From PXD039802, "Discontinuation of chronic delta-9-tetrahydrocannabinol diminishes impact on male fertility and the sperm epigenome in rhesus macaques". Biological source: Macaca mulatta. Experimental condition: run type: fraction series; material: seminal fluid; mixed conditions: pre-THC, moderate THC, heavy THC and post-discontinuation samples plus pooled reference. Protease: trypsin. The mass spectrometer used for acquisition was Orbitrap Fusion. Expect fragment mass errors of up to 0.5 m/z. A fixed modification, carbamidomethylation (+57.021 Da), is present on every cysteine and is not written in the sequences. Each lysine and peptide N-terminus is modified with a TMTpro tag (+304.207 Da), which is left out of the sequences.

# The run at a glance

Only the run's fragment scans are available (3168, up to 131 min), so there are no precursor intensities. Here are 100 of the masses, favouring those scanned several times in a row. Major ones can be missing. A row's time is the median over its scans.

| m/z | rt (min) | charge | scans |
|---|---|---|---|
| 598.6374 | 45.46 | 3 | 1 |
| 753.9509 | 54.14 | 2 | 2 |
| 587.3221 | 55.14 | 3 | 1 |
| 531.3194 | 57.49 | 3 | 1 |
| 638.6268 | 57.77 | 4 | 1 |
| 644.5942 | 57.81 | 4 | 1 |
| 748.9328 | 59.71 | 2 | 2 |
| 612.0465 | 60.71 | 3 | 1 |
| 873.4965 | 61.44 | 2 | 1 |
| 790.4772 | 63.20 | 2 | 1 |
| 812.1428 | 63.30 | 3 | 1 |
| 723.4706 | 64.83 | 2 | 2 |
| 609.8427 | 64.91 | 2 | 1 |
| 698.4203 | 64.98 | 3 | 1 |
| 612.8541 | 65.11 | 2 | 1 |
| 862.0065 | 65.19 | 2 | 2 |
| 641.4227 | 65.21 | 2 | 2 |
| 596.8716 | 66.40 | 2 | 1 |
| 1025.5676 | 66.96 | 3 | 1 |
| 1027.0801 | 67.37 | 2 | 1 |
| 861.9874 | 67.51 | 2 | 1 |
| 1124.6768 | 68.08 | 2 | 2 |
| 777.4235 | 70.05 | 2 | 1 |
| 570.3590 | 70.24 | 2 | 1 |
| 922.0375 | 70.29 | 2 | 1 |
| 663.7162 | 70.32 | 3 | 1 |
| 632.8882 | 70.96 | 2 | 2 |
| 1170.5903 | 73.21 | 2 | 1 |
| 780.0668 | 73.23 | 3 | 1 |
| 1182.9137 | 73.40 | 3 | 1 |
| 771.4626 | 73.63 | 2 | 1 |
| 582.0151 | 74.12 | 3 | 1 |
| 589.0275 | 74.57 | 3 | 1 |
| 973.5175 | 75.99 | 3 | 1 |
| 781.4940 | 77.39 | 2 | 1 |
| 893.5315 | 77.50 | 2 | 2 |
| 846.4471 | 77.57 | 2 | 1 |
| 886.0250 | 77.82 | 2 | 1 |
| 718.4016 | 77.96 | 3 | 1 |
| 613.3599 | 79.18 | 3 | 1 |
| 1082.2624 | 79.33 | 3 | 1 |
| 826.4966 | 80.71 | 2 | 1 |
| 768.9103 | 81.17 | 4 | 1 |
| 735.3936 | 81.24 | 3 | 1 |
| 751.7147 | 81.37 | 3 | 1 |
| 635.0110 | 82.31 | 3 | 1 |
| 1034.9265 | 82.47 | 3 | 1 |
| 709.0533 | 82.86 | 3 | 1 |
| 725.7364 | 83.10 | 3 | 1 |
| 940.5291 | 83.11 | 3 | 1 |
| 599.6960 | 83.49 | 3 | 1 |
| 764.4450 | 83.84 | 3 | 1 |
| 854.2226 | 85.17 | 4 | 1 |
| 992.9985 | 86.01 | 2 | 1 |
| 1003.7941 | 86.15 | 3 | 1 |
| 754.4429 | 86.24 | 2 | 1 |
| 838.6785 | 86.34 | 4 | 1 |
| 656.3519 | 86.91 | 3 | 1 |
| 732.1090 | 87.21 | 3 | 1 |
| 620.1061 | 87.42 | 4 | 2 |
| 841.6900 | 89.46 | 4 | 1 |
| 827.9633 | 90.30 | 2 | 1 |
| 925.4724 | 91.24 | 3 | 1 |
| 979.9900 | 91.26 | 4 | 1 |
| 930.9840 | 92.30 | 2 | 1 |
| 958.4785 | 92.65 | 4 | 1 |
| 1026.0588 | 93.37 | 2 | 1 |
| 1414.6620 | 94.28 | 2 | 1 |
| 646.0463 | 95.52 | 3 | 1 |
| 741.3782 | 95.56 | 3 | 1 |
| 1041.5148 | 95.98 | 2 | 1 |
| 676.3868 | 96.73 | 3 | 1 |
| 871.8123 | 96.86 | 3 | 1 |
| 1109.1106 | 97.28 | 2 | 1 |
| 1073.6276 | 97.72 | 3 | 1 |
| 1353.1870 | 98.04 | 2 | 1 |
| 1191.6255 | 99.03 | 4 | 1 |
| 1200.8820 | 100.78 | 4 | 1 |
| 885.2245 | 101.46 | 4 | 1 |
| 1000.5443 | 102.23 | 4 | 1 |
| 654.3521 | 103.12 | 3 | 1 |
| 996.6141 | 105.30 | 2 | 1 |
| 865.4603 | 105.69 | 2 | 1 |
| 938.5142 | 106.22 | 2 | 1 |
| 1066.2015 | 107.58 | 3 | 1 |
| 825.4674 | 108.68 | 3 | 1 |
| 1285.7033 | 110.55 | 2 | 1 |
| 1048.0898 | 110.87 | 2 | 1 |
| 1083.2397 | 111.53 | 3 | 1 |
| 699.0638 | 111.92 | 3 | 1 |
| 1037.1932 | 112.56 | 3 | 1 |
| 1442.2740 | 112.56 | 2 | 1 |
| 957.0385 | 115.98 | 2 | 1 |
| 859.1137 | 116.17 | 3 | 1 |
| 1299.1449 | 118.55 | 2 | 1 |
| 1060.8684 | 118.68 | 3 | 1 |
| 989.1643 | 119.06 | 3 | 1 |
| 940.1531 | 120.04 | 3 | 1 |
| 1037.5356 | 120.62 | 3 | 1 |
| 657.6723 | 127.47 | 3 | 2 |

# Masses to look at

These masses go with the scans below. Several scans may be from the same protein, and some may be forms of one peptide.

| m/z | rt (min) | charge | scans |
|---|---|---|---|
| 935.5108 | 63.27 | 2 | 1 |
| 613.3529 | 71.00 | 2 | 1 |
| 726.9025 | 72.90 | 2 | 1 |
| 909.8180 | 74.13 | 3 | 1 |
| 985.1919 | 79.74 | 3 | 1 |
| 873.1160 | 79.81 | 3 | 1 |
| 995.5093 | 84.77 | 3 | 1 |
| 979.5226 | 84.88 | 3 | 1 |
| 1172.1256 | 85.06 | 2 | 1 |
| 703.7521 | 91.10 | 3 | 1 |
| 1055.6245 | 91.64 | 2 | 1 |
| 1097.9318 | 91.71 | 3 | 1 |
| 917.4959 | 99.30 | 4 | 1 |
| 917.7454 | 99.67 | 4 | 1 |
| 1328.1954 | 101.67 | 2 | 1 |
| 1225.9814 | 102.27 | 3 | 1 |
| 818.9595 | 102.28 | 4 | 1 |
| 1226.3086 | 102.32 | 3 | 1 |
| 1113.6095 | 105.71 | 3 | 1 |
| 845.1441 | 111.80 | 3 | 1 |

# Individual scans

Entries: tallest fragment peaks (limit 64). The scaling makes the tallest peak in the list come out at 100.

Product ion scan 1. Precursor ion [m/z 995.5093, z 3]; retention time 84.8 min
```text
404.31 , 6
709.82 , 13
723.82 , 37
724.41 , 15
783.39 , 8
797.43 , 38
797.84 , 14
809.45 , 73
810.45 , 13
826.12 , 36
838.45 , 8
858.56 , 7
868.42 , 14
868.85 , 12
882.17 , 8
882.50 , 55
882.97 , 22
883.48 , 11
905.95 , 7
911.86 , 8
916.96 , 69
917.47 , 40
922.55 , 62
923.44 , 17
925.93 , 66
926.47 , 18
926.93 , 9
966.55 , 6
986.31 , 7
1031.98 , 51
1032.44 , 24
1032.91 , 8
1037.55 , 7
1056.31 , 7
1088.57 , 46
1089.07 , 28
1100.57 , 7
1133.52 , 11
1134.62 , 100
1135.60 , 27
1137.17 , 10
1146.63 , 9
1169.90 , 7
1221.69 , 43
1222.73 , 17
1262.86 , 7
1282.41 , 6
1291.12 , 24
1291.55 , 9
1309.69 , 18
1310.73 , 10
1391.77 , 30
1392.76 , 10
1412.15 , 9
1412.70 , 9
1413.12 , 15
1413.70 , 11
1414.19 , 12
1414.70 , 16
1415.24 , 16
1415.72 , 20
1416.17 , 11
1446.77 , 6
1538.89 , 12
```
Call: VGPNSVQCYHFGLSPDLPTCK
Reliability: 99%
Peak labels: 809.45 is y4, 922.55 is y5, 1037.55 is y6, 1134.62 is y7, 1221.69 is y8, 1391.77 is y10, 1538.89 is y11, 838.45 is y12 2+, 709.82 is y15 3+, 1262.86 is y19 2+, 1291.12 is y20 2+, 404.31 is b1, 858.56 is b6, 1146.63 is b8, 1309.69 is b9, 1446.77 is b10, 723.82 is b10 2+, 797.43 is b11 2+, 826.12 is b12 2+, 882.50 is b13 2+, 925.93 is b14 2+, 1031.98 is b16 2+, 1088.57 is b17 2+, 1137.17 is b18 2+, 916.96 is b14-H2O 2+, 810.45 is y4 isotope, 923.44 is y5 isotope, 1135.60 is y7 isotope, 1222.73 is y8 isotope, 1310.73 is b9 isotope, 1392.76 is y10 isotope

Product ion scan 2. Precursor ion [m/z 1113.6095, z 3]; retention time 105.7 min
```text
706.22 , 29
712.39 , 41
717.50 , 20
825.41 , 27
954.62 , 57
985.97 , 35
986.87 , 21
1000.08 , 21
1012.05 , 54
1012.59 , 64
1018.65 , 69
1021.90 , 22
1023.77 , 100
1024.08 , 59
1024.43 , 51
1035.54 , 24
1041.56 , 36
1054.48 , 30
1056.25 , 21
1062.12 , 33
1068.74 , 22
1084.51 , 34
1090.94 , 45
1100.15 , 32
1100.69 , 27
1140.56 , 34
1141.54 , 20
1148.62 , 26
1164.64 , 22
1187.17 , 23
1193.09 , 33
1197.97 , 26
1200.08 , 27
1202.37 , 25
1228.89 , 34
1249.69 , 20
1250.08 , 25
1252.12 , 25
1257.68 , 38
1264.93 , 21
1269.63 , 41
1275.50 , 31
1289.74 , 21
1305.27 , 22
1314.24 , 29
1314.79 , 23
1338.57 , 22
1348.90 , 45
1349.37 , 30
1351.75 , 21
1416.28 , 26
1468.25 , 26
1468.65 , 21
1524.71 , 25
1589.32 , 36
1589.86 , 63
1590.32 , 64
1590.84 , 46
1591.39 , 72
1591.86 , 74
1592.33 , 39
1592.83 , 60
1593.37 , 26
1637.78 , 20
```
Call: VSLLCQENYLIKEGEEITCK
Reliability: 90%
Peak labels: 712.39 is y3, 825.41 is y4, 954.62 is y5, 1140.56 is y7, 1269.63 is y8, 1468.25 is y19 2+, 717.50 is b4, 1524.71 is b10, 1637.78 is b11, 1035.54 is b12 2+, 1100.15 is b13 2+, 1193.09 is b15 2+, 1257.68 is b16 2+, 1314.24 is b17 2+, 1305.27 is b17-H2O 2+, 1141.54 is y7 isotope

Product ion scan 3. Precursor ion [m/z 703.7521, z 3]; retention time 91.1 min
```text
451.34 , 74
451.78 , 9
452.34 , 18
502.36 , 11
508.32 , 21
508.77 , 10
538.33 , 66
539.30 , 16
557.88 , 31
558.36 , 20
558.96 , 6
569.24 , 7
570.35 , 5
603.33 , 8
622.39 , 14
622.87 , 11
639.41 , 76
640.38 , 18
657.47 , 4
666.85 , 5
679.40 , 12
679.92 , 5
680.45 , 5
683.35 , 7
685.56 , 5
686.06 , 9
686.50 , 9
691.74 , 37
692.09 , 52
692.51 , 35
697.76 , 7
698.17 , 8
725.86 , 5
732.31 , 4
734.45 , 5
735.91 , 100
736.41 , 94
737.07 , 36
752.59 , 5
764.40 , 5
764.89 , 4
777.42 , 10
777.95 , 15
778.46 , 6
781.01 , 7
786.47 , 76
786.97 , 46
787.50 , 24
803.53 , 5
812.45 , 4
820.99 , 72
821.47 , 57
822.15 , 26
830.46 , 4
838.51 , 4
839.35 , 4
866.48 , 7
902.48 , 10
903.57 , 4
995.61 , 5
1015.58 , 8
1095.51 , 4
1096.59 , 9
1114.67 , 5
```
Call: SPNSIVIVENLTSK
Reliability: 99%
Peak labels: 451.34 is y1, 538.33 is y2, 639.41 is y3, 752.59 is y4, 866.48 is y5, 995.61 is y6, 603.33 is b3, 803.53 is b5, 902.48 is b6, 1015.58 is b7, 508.32 is b7 2+, 1114.67 is b8, 557.88 is b8 2+, 679.40 is b10 2+, 735.91 is b11 2+, 786.47 is b12 2+, 734.45 is y4-H2O, 1096.59 is b8-H2O, 777.42 is b12-H2O 2+, 820.99 is b13-H2O 2+, 622.39 is b9 2+ or y3-NH3, 539.30 is y2 isotope, 640.38 is y3 isotope, 903.57 is b6 isotope

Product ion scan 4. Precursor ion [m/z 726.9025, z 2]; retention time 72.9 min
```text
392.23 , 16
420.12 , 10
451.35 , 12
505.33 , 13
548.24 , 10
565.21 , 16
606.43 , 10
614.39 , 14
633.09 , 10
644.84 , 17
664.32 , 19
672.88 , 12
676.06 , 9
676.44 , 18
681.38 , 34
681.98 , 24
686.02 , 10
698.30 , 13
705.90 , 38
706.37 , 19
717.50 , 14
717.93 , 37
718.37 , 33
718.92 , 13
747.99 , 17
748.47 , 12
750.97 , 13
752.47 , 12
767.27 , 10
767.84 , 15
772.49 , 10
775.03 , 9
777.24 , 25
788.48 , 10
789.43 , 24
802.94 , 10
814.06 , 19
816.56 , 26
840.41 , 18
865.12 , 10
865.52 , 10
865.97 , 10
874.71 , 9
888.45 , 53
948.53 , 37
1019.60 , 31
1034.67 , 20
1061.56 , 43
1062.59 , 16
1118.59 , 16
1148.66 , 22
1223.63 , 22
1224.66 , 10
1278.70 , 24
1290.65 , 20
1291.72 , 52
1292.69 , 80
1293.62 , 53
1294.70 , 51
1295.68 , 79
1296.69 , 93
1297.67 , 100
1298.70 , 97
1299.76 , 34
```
Call: SLGNIVMVCR
Reliability: 99%
Peak labels: 565.21 is y4, 664.32 is y5, 777.24 is y6, 948.53 is y8, 1061.56 is y9, 392.23 is b1, 505.33 is b2, 676.44 is b4, 789.43 is b5, 888.45 is b6, 1019.60 is b7, 1118.59 is b8, 1278.70 is b9, 548.24 is y4-NH3, 772.49 is b5-NH3, 717.93 is parent-H2O 2+, 1062.59 is y9 isotope

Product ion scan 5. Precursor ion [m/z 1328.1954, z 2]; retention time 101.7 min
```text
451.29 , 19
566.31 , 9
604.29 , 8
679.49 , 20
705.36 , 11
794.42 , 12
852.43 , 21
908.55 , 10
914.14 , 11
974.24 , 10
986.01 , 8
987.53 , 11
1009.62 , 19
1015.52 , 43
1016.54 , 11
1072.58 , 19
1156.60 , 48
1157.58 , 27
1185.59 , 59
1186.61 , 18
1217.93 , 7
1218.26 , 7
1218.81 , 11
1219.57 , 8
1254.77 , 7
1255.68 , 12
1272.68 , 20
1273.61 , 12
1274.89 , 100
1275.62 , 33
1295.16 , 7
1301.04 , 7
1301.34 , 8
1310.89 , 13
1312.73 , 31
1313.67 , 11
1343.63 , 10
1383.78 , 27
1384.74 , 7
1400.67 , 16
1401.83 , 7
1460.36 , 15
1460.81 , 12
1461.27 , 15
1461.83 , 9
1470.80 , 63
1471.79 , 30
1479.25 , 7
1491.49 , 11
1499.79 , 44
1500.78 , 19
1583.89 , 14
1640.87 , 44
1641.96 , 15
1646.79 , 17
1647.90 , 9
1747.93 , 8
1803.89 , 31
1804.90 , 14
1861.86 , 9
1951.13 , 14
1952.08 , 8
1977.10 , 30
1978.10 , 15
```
Call: ANNTFYGLSAGVFTNDIDK
Reliability: 99%
Peak labels: 451.29 is y1, 566.31 is y2, 679.49 is y3, 794.42 is y4, 908.55 is y5, 1009.62 is y6, 1156.60 is y7, 1255.68 is y8, 1312.73 is y9, 1383.78 is y10, 1470.80 is y11, 1583.89 is y12, 1640.87 is y13, 1803.89 is y14, 1951.13 is y15, 604.29 is b3, 705.36 is b4, 852.43 is b5, 1015.52 is b6, 1072.58 is b7, 1185.59 is b8, 1272.68 is b9, 1343.63 is b10, 1400.67 is b11, 1499.79 is b12, 1646.79 is b13, 1747.93 is b14, 1861.86 is b15, 1977.10 is b16, 1254.77 is b9-H2O, 987.53 is a6, 1016.54 is b6 isotope, 1157.58 is y7 isotope, 1186.61 is b8 isotope, 1273.61 is b9 isotope, 1313.67 is y9 isotope, 1384.74 is y10 isotope, 1401.83 is b11 isotope, 1471.79 is y11 isotope, 1500.78 is b12 isotope, 1641.96 is y13 isotope, 1647.90 is b13 isotope, 1804.90 is y14 isotope, 1952.08 is y15 isotope, 1978.10 is b16 isotope

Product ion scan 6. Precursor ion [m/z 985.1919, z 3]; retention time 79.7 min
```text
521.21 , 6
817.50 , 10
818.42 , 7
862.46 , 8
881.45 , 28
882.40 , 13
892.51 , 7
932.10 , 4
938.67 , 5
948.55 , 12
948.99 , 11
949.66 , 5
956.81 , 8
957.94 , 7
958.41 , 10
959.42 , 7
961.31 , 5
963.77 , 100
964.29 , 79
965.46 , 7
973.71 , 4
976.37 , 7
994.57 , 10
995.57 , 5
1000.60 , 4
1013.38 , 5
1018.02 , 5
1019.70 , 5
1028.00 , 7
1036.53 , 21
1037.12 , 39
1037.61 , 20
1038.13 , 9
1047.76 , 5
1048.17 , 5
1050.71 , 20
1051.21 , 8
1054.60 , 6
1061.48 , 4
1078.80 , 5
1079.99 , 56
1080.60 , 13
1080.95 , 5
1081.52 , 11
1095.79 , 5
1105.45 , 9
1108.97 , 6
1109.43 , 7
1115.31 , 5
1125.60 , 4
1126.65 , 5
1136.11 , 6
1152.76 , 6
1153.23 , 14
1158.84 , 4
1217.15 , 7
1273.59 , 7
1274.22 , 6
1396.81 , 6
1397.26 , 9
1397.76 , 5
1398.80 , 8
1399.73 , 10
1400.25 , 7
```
Call: TDCLSLPSFENAKPM(ox)GEK selected as M+1
Reliability: 50%
Runners-up: something else - 50%
Peak labels: 1079.99 is y14 2+, 1274.22 is y17 2+, 521.21 is b2, 994.57 is b6, 1158.84 is b15 2+, 881.45 is y5 or b5, 1036.53 is b13 2+ or y13 2+, 995.57 is b6 isotope

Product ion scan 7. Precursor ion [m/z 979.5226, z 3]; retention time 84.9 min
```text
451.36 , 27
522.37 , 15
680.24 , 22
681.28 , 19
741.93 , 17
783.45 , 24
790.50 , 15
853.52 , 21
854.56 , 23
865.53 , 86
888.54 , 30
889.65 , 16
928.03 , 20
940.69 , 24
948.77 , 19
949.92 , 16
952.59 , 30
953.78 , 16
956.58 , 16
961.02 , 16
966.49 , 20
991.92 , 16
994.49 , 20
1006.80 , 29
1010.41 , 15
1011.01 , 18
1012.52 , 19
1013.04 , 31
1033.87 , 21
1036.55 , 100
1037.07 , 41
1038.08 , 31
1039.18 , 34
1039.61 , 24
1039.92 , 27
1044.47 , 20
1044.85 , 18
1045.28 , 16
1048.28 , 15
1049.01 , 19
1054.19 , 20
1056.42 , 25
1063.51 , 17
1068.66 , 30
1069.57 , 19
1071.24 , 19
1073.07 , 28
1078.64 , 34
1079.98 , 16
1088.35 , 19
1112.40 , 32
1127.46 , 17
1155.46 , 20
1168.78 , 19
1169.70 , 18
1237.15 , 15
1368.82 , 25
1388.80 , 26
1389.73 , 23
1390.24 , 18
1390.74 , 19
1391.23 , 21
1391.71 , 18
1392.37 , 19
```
Call: TDCLSLPSFENAKPMGEK
Reliability: 90%
Peak labels: 451.36 is y1, 865.53 is y5, 1368.82 is y7, 994.49 is b6, 1036.55 is b13 2+

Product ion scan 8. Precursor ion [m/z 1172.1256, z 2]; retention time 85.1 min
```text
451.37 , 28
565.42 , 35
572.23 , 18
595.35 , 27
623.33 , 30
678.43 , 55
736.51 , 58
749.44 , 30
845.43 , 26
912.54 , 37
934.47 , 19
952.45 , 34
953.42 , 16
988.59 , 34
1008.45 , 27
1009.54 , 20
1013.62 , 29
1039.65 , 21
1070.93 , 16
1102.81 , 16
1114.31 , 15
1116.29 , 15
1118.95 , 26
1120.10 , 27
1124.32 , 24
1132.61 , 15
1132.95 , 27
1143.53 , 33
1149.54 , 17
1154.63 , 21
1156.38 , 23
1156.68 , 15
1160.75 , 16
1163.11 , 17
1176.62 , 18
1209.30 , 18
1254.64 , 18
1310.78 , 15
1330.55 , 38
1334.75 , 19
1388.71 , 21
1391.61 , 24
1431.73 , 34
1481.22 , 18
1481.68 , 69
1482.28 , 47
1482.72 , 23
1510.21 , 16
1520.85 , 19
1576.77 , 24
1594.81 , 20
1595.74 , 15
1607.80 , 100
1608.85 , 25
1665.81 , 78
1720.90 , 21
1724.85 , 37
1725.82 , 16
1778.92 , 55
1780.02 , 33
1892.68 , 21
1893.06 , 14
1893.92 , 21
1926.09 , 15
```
Call: NGFISESQYTYALNK
Reliability: 99%
Peak labels: 451.37 is y1, 565.42 is y2, 678.43 is y3, 749.44 is y4, 912.54 is y5, 1013.62 is y6, 1176.62 is y7, 1391.61 is y9, 1520.85 is y10, 1607.80 is y11, 1720.90 is y12, 623.33 is b3, 736.51 is b4, 952.45 is b6, 1039.65 is b7, 1330.55 is b9, 1431.73 is b10, 1594.81 is b11, 1665.81 is b12, 1778.92 is b13, 1893.06 is b14, 934.47 is b6-H2O, 1149.54 is b8-H2O, 1576.77 is b11-H2O, 595.35 is a3, 1163.11 is parent-H2O 2+, 953.42 is b6 isotope, 1595.74 is b11 isotope, 1608.85 is y11 isotope, 1780.02 is b13 isotope, 1893.92 is b14 isotope

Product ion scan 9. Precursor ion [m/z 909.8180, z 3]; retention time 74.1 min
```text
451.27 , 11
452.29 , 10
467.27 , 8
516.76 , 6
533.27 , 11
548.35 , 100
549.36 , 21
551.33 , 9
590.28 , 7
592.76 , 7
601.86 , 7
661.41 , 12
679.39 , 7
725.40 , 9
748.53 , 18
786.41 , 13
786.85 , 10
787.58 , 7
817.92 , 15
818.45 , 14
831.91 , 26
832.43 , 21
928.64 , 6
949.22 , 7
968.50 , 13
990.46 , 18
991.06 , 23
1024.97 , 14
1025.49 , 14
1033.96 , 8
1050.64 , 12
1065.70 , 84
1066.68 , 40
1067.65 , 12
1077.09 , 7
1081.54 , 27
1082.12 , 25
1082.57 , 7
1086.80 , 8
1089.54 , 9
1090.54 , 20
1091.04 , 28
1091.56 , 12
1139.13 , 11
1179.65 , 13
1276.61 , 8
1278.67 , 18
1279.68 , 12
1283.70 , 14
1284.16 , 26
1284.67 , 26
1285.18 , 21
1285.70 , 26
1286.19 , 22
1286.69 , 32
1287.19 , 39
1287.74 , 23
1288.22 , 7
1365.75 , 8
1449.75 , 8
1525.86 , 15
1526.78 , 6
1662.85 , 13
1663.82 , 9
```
Call: FVQGNTVEVSCHPGYSLPK
Reliability: 99%
Peak labels: 451.27 is y1, 548.35 is y2, 661.41 is y3, 748.53 is y4, 968.50 is y6, 1065.70 is y7, 601.86 is y8 2+, 1449.75 is y10, 725.40 is y10 2+, 1089.54 is y17 2+, 551.33 is b2, 679.39 is b3, 1050.64 is b7, 1179.65 is b8, 1278.67 is b9, 1365.75 is b10, 1525.86 is b11, 1662.85 is b12, 831.91 is b12 2+, 990.46 is b15 2+, 1033.96 is b16 2+, 1091.04 is b17 2+, 1081.54 is b17-H2O 2+, 533.27 is y7 2+ or b2-H2O, 1024.97 is y16 2+ or b16-H2O 2+, 549.36 is y2 isotope, 1066.68 is y7 isotope, 1279.68 is b9 isotope, 1526.78 is b11 isotope, 1663.82 is b12 isotope

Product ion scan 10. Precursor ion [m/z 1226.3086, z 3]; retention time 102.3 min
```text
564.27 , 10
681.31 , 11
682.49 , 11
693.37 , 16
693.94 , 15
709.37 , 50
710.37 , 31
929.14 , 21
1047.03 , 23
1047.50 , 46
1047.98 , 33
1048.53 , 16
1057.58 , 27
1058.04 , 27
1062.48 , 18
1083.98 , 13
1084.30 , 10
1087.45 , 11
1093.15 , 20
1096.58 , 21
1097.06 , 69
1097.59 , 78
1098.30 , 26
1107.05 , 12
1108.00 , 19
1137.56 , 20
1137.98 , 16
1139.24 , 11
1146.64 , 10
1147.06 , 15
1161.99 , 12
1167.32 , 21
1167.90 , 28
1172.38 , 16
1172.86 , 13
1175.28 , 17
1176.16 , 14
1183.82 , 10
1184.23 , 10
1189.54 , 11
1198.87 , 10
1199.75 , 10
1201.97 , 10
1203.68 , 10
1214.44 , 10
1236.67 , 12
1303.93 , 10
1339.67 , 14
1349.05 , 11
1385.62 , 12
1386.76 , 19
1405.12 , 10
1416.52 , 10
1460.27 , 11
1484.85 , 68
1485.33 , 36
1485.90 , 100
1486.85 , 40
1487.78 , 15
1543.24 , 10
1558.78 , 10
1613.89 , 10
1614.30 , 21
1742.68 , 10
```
Call: EAGFPPGVVN(deam)IVPGYGPTAGAAISSHMDIDK
Reliability: 35%
Runners-up: something else - 65%
Peak labels: 1062.48 is y6, 1236.67 is y8, 1047.98 is y18 2+, 1096.58 is y19 2+, 1484.85 is y27 2+, 1558.78 is y28 2+, 709.37 is b4, 1386.76 is b11, 1485.90 is b12, 929.14 is y16-H2O 2+, 1486.85 is b12 isotope

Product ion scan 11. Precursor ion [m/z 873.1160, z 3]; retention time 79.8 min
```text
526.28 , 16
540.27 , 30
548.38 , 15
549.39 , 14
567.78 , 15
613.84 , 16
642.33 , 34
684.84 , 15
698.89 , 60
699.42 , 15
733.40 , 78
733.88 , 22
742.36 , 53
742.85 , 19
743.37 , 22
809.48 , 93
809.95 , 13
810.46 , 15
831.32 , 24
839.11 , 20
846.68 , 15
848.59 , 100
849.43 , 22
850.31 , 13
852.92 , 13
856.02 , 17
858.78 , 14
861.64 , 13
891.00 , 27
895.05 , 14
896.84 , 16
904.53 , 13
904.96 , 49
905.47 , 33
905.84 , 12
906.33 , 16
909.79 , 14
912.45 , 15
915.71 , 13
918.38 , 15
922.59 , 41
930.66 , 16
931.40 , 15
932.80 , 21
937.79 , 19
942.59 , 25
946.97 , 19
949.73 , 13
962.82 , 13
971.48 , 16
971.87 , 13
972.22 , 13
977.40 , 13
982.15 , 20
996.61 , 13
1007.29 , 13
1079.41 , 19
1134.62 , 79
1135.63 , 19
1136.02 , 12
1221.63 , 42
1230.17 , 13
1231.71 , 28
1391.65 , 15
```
Relative to scan 1, the neutral mass is about 367.18 Da lighter. Shared peaks include scan 1's y4, y5, y7 and y8. Shifted by that mass, divided by the ion's charge: that scan's b9 to 942.59 (b5 here), b10 2+ to 540.27 (b6 2+ here), b12 2+ to 642.33 (b8 2+ here), b13 2+ to 698.89 (b9 2+ here), b14 2+ to 742.36 (b10 2+ here).
Call: SVQCYHFGLSPDLPTCK
Reliability: 99%
Peak labels: 809.48 is y4, 922.59 is y5, 1134.62 is y7, 1221.63 is y8, 942.59 is b5, 540.27 is b6 2+, 642.33 is b8 2+, 698.89 is b9 2+, 742.36 is b10 2+, 848.59 is b12 2+, 904.96 is b13 2+, 904.53 is y5-H2O, 733.40 is b10-H2O 2+, 613.84 is b7 2+ or y13 3+, 1135.63 is y7 isotope

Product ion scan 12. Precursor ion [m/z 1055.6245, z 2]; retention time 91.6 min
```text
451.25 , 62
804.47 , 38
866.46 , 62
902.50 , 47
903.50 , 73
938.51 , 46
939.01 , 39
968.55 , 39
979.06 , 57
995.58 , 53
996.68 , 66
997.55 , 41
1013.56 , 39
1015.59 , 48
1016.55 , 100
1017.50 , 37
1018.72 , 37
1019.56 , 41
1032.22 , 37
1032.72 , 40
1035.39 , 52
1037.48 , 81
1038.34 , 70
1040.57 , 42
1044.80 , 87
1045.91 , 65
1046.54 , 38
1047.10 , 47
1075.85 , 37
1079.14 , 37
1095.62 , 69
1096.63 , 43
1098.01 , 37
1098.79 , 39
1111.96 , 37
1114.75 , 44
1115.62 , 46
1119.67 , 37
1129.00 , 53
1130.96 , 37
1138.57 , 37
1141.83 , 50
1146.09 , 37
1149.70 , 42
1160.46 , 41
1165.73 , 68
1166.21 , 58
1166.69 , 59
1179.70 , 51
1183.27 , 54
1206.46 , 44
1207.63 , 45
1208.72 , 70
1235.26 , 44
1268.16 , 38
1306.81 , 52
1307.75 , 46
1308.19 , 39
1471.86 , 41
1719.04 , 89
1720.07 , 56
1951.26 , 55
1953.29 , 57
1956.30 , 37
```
Call: SPN(deam)SIVIVENLTSK
Reliability: 40%
Runners-up: SPNSIVIVENLTSK selected as M+1 - 30%; something else - 30%
Peak labels for the first candidate: 451.25 is y1, 866.46 is y5, 995.58 is y6, 1207.63 is y8, 1306.81 is y9, 1719.04 is y13, 804.47 is b5, 903.50 is b6, 1016.55 is b7, 1115.62 is b8, 1471.86 is b11, 1046.54 is parent-H2O 2+, 1017.50 is b7 isotope, 1307.75 is y9 isotope, 1720.07 is y13 isotope

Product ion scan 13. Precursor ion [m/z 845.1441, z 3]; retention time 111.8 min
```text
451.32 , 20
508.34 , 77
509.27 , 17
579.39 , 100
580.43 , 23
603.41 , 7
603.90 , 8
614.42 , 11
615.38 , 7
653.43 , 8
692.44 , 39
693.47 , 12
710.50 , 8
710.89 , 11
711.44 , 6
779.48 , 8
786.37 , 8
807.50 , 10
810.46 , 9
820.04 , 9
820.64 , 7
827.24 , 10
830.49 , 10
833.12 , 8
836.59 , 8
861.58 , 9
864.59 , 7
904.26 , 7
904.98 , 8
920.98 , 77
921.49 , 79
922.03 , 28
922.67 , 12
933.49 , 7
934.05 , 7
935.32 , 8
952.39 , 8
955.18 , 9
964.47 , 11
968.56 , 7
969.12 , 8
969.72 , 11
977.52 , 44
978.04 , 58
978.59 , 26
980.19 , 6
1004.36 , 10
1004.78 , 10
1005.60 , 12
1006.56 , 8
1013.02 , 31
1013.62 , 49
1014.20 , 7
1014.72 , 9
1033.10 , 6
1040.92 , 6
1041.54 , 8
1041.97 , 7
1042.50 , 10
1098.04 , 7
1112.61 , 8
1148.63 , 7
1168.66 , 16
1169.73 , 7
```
Call: VVSQSSIYSQTENLIAGK selected as M+1
Reliability: 90%
Peak labels: 451.32 is y1, 508.34 is y2, 579.39 is y3, 692.44 is y4, 1005.60 is b7, 1168.66 is b8, 807.50 is b12 2+, 920.98 is b14 2+, 977.52 is b15 2+, 1013.02 is b16 2+, 1041.54 is b17 2+, 968.56 is b15-H2O 2+, 509.27 is y2 isotope, 580.43 is y3 isotope, 693.47 is y4 isotope, 1169.73 is b8 isotope

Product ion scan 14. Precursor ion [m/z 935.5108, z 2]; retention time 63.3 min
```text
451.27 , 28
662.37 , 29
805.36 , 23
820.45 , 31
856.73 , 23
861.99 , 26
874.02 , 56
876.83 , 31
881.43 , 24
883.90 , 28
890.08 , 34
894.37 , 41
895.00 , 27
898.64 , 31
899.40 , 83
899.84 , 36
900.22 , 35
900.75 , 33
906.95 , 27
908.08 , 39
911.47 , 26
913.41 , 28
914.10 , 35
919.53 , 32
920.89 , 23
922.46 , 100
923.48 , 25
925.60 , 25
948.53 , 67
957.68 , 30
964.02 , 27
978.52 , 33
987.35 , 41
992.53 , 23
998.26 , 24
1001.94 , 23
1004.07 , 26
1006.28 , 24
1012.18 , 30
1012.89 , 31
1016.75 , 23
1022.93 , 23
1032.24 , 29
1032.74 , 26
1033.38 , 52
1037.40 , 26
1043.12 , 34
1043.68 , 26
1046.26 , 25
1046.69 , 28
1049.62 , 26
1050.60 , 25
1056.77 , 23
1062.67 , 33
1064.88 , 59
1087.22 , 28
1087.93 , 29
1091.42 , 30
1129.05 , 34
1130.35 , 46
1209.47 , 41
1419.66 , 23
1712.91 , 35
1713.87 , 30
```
Call: NGWSAQPTCIK
Reliability: 90%
Peak labels: 451.27 is y1, 922.46 is y5, 662.37 is b3, 820.45 is b5, 948.53 is b6, 1419.66 is b10, 923.48 is y5 isotope

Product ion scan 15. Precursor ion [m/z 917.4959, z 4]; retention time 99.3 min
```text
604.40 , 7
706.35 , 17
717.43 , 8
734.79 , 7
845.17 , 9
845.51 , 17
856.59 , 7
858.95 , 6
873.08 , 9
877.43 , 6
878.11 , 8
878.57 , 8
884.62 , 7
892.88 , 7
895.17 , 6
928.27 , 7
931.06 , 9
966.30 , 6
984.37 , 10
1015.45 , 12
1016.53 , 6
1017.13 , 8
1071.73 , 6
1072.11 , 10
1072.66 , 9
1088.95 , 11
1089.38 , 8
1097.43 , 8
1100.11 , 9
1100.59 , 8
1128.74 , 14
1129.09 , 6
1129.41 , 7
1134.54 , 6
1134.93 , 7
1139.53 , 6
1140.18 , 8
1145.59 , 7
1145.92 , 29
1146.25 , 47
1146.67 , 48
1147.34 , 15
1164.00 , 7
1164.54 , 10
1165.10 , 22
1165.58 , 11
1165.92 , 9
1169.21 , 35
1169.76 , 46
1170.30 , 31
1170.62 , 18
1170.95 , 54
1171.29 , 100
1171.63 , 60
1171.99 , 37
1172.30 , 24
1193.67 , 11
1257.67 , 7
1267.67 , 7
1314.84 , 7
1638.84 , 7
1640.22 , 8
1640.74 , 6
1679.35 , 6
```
Compared with scan 2, the neutral mass is about 328.15 Da heavier. Shared peaks include scan 2's b4, b13 2+ and b16 2+.
Call: VSLLCQENYLIKEGEEITCKDGR
Reliability: 99%
Peak labels: 734.79 is y10 2+, 1015.45 is y12 2+, 1072.11 is y13 2+, 845.51 is y16 3+, 931.06 is y18 3+, 984.37 is y19 3+, 1088.95 is y22 3+, 604.40 is b3, 717.43 is b4, 877.43 is b5, 1134.54 is b7, 1100.11 is b13 2+, 1257.67 is b16 2+, 1146.25 is b21 3+, 1165.10 is b22 3+, 706.35 is y9 2+ or b9 2+, 1128.74 is y14 2+ or b14 2+

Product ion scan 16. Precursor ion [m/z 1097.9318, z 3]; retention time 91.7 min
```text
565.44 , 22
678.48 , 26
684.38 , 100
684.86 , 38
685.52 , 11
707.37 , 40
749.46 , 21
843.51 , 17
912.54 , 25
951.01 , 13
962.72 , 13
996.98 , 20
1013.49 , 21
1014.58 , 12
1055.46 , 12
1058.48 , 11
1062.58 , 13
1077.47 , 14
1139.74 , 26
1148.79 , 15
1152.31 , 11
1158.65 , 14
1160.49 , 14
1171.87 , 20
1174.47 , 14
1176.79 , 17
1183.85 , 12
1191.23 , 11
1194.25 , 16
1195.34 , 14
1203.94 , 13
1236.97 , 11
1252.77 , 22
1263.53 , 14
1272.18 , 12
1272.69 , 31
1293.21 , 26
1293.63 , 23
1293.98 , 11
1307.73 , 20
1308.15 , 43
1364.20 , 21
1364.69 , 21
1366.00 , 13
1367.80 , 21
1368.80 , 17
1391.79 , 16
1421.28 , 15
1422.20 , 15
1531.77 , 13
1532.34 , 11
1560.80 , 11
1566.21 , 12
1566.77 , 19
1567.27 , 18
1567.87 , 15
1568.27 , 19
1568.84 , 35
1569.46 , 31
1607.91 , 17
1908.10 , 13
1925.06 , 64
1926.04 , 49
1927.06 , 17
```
Against scan 8, this peptide measures about 948.54 Da heavier. Recurring here: scan 8's y2, y3, y4, y5, y6, y7, y9 and y11.
Call: SSIDIKN(deam)GFISESQYTYALNK
Reliability: 98%
Peak labels: 565.44 is y2, 678.48 is y3, 749.46 is y4, 912.54 is y5, 1013.49 is y6, 1176.79 is y7, 1391.79 is y9, 1607.91 is y11, 1925.06 is y14, 1236.97 is y16 2+, 1293.21 is y17 2+, 707.37 is b4, 1252.77 is b6, 1367.80 is b7, 684.38 is b7 2+, 951.01 is b12 2+, 1058.48 is b14 2+, 1272.18 is b17 2+, 1308.15 is b18 2+, 1364.20 is b19 2+, 1421.28 is b20 2+, 1158.65 is y7-H2O, 1014.58 is y6 isotope, 1368.80 is b7 isotope, 1926.04 is y14 isotope

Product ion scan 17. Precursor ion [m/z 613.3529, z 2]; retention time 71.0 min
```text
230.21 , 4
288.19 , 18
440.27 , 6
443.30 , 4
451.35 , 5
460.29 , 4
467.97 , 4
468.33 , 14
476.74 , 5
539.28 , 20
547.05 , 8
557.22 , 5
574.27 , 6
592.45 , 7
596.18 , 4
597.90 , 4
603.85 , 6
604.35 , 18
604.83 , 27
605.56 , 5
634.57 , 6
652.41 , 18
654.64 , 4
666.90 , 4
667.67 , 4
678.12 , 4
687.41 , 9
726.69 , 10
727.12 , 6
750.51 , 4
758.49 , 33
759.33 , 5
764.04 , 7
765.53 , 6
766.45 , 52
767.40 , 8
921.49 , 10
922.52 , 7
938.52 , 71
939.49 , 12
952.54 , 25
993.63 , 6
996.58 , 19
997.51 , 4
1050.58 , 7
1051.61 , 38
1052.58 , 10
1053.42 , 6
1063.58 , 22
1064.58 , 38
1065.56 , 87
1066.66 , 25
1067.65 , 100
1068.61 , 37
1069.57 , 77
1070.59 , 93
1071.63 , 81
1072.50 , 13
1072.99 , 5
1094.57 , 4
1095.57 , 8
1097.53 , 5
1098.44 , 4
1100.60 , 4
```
Call: YALNVWR
Reliability: 80%
Runners-up: YALNWVR - 15%
Peak labels for the first candidate: 460.29 is y3, 574.27 is y4, 687.41 is y5, 758.49 is y6, 468.33 is b1, 539.28 is b2, 652.41 is b3, 766.45 is b4, 1051.61 is b6, 443.30 is y3-NH3, 557.22 is y4-NH3, 440.27 is a1, 604.35 is parent-H2O 2+, 759.33 is y6 isotope, 767.40 is b4 isotope, 1052.58 is b6 isotope

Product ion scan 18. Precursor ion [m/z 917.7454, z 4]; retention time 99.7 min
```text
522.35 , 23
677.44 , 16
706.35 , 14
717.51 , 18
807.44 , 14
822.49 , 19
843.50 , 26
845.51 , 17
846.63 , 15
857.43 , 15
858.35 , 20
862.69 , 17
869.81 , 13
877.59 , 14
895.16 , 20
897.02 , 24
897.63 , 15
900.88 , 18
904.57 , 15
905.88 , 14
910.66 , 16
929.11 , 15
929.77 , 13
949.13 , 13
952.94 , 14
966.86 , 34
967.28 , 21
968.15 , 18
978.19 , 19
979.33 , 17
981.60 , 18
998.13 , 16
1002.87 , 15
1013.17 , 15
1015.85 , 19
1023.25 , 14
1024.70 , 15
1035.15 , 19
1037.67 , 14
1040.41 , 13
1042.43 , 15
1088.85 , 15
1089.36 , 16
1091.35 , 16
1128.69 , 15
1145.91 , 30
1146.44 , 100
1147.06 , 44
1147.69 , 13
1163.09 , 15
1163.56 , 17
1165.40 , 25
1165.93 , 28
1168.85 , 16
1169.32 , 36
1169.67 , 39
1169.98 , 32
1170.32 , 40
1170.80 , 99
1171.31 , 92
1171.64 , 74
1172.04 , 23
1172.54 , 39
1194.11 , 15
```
Call: VSLLCQENYLIKEGEEITCKDGR selected as M+1
Reliability: 35%
Runners-up: something else - 65%
Peak labels: 1040.41 is y6, 717.51 is b4, 877.59 is b5, 1145.91 is b21 3+, 1128.69 is y14 2+ or b14 2+

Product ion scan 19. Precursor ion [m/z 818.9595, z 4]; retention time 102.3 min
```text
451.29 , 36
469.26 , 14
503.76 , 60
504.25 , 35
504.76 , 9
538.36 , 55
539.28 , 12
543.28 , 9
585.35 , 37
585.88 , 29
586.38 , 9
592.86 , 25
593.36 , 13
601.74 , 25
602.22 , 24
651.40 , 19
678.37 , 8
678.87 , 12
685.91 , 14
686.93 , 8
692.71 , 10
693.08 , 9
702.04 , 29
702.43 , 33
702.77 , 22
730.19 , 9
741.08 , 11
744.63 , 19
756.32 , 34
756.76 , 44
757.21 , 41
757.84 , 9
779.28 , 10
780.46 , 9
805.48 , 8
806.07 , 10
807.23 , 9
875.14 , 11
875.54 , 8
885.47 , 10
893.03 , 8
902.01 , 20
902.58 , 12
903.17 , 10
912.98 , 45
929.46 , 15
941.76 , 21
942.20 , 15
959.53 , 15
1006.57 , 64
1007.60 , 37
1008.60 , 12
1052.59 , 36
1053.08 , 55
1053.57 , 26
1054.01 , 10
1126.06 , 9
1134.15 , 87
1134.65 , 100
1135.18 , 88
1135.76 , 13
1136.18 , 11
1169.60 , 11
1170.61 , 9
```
Call: LAPGTIVEVWKDNAYPEELSK selected as M+1
Reliability: 90%
Peak labels: 451.29 is y1, 538.36 is y2, 651.40 is y3, 1006.57 is y6, 503.76 is y6 2+, 1169.60 is y7, 585.35 is y7 2+, 806.07 is y15 3+, 744.63 is b5, 685.91 is b10 2+, 902.01 is b11 2+, 959.53 is b12 2+, 1052.59 is b14 2+, 539.28 is y2 isotope, 1007.60 is y6 isotope, 1170.61 is y7 isotope

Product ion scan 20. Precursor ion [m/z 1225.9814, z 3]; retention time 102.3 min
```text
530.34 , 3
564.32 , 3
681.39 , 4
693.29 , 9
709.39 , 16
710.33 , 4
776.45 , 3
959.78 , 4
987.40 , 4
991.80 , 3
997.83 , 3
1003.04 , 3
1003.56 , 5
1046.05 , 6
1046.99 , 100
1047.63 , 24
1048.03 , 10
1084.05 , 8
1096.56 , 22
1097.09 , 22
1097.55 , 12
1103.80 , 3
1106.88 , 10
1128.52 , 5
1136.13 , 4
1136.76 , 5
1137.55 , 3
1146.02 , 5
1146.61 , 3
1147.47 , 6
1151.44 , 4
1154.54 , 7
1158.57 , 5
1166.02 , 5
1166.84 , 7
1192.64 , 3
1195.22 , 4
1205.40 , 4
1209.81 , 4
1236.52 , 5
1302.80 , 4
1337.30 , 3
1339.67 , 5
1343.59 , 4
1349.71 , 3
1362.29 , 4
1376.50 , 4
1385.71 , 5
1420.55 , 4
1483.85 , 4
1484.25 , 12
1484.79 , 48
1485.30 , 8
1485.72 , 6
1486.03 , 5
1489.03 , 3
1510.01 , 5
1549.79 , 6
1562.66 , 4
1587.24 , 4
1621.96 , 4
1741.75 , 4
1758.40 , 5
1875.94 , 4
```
Call: EAGFPPGVVNIVPGYGPTAGAAISSHMDIDK
Reliability: 90%
Peak labels: 1236.52 is y8, 1349.71 is y9, 1096.56 is y19 2+, 1146.02 is y20 2+, 1484.25 is y27 2+, 709.39 is b4, 1158.57 is b9, 1385.71 is b11, 1484.79 is b12, 1376.50 is b26 2+, 776.45 is y4-H2O, 693.29 is y18-H2O 3+ or b11 2+, 710.33 is b4 isotope

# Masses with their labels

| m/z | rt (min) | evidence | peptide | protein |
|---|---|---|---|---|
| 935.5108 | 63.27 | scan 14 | NGWSAQPTCIK | CFH |
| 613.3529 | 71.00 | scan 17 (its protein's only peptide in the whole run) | YALNVWR (uncertain) | KIAA1958 (A0A5F7ZV12), if the peptide is right (rests on one peptide) |
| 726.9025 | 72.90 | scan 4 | SLGNIVMVCR | CFH |
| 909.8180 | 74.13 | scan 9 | FVQGNTVEVSCHPGYSLPK | CFH |
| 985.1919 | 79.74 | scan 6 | TDCLSLPSFENAKPM(ox)GEK selected as M+1 (uncertain) | CFH, if the peptide is right |
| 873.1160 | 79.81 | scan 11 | SVQCYHFGLSPDLPTCK | CFH |
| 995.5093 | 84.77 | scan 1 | VGPNSVQCYHFGLSPDLPTCK | CFH |
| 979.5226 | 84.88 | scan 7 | TDCLSLPSFENAKPMGEK | CFH |
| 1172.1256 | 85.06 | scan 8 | NGFISESQYTYALNK | CFH |
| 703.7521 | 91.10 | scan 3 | SPNSIVIVENLTSK | CFH |
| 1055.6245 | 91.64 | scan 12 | SPN(deam)SIVIVENLTSK (only a guess) | CFH, if the peptide is right |
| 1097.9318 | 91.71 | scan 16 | SSIDIKN(deam)GFISESQYTYALNK | CFH |
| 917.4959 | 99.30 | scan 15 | VSLLCQENYLIKEGEEITCKDGR | CFH |
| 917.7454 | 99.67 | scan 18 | VSLLCQENYLIKEGEEITCKDGR selected as M+1 (only a guess) | CFH, if the peptide is right |
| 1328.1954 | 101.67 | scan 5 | ANNTFYGLSAGVFTNDIDK | ALDH1A1 |
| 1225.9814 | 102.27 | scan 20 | EAGFPPGVVNIVPGYGPTAGAAISSHMDIDK | ALDH1A1 |
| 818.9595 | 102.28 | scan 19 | LAPGTIVEVWKDNAYPEELSK selected as M+1 | HEXB |
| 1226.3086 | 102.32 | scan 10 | EAGFPPGVVN(deam)IVPGYGPTAGAAISSHMDIDK (only a guess) | ALDH1A1, if the peptide is right |
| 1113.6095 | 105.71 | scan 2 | VSLLCQENYLIKEGEEITCK | CFH |
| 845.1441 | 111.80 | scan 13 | VVSQSSIYSQTENLIAGK selected as M+1 | Semenogelin II (A0A5F8AN13) |

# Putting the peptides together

- Scans 1, 2, 3, 4, 7, 8, 9, 11, 14, 15 and 16: 11 peptides of Complement factor H (CFH, H9H3P6). These scans cover residues 58-67, 406-424, 451-471, 497-507, 604-624, 755-768, 835-857 and 987-1004 of its 1235 residues. Scans 6, 12 and 18 may belong here too.
- Scans 5 and 20: 2 peptides of aldehyde dehydrogenase (NAD(+)) (ALDH1A1, A0A5F7ZL92). These scans cover residues 237-267 and 447-465 of its 527 residues. Scan 10 may belong here too.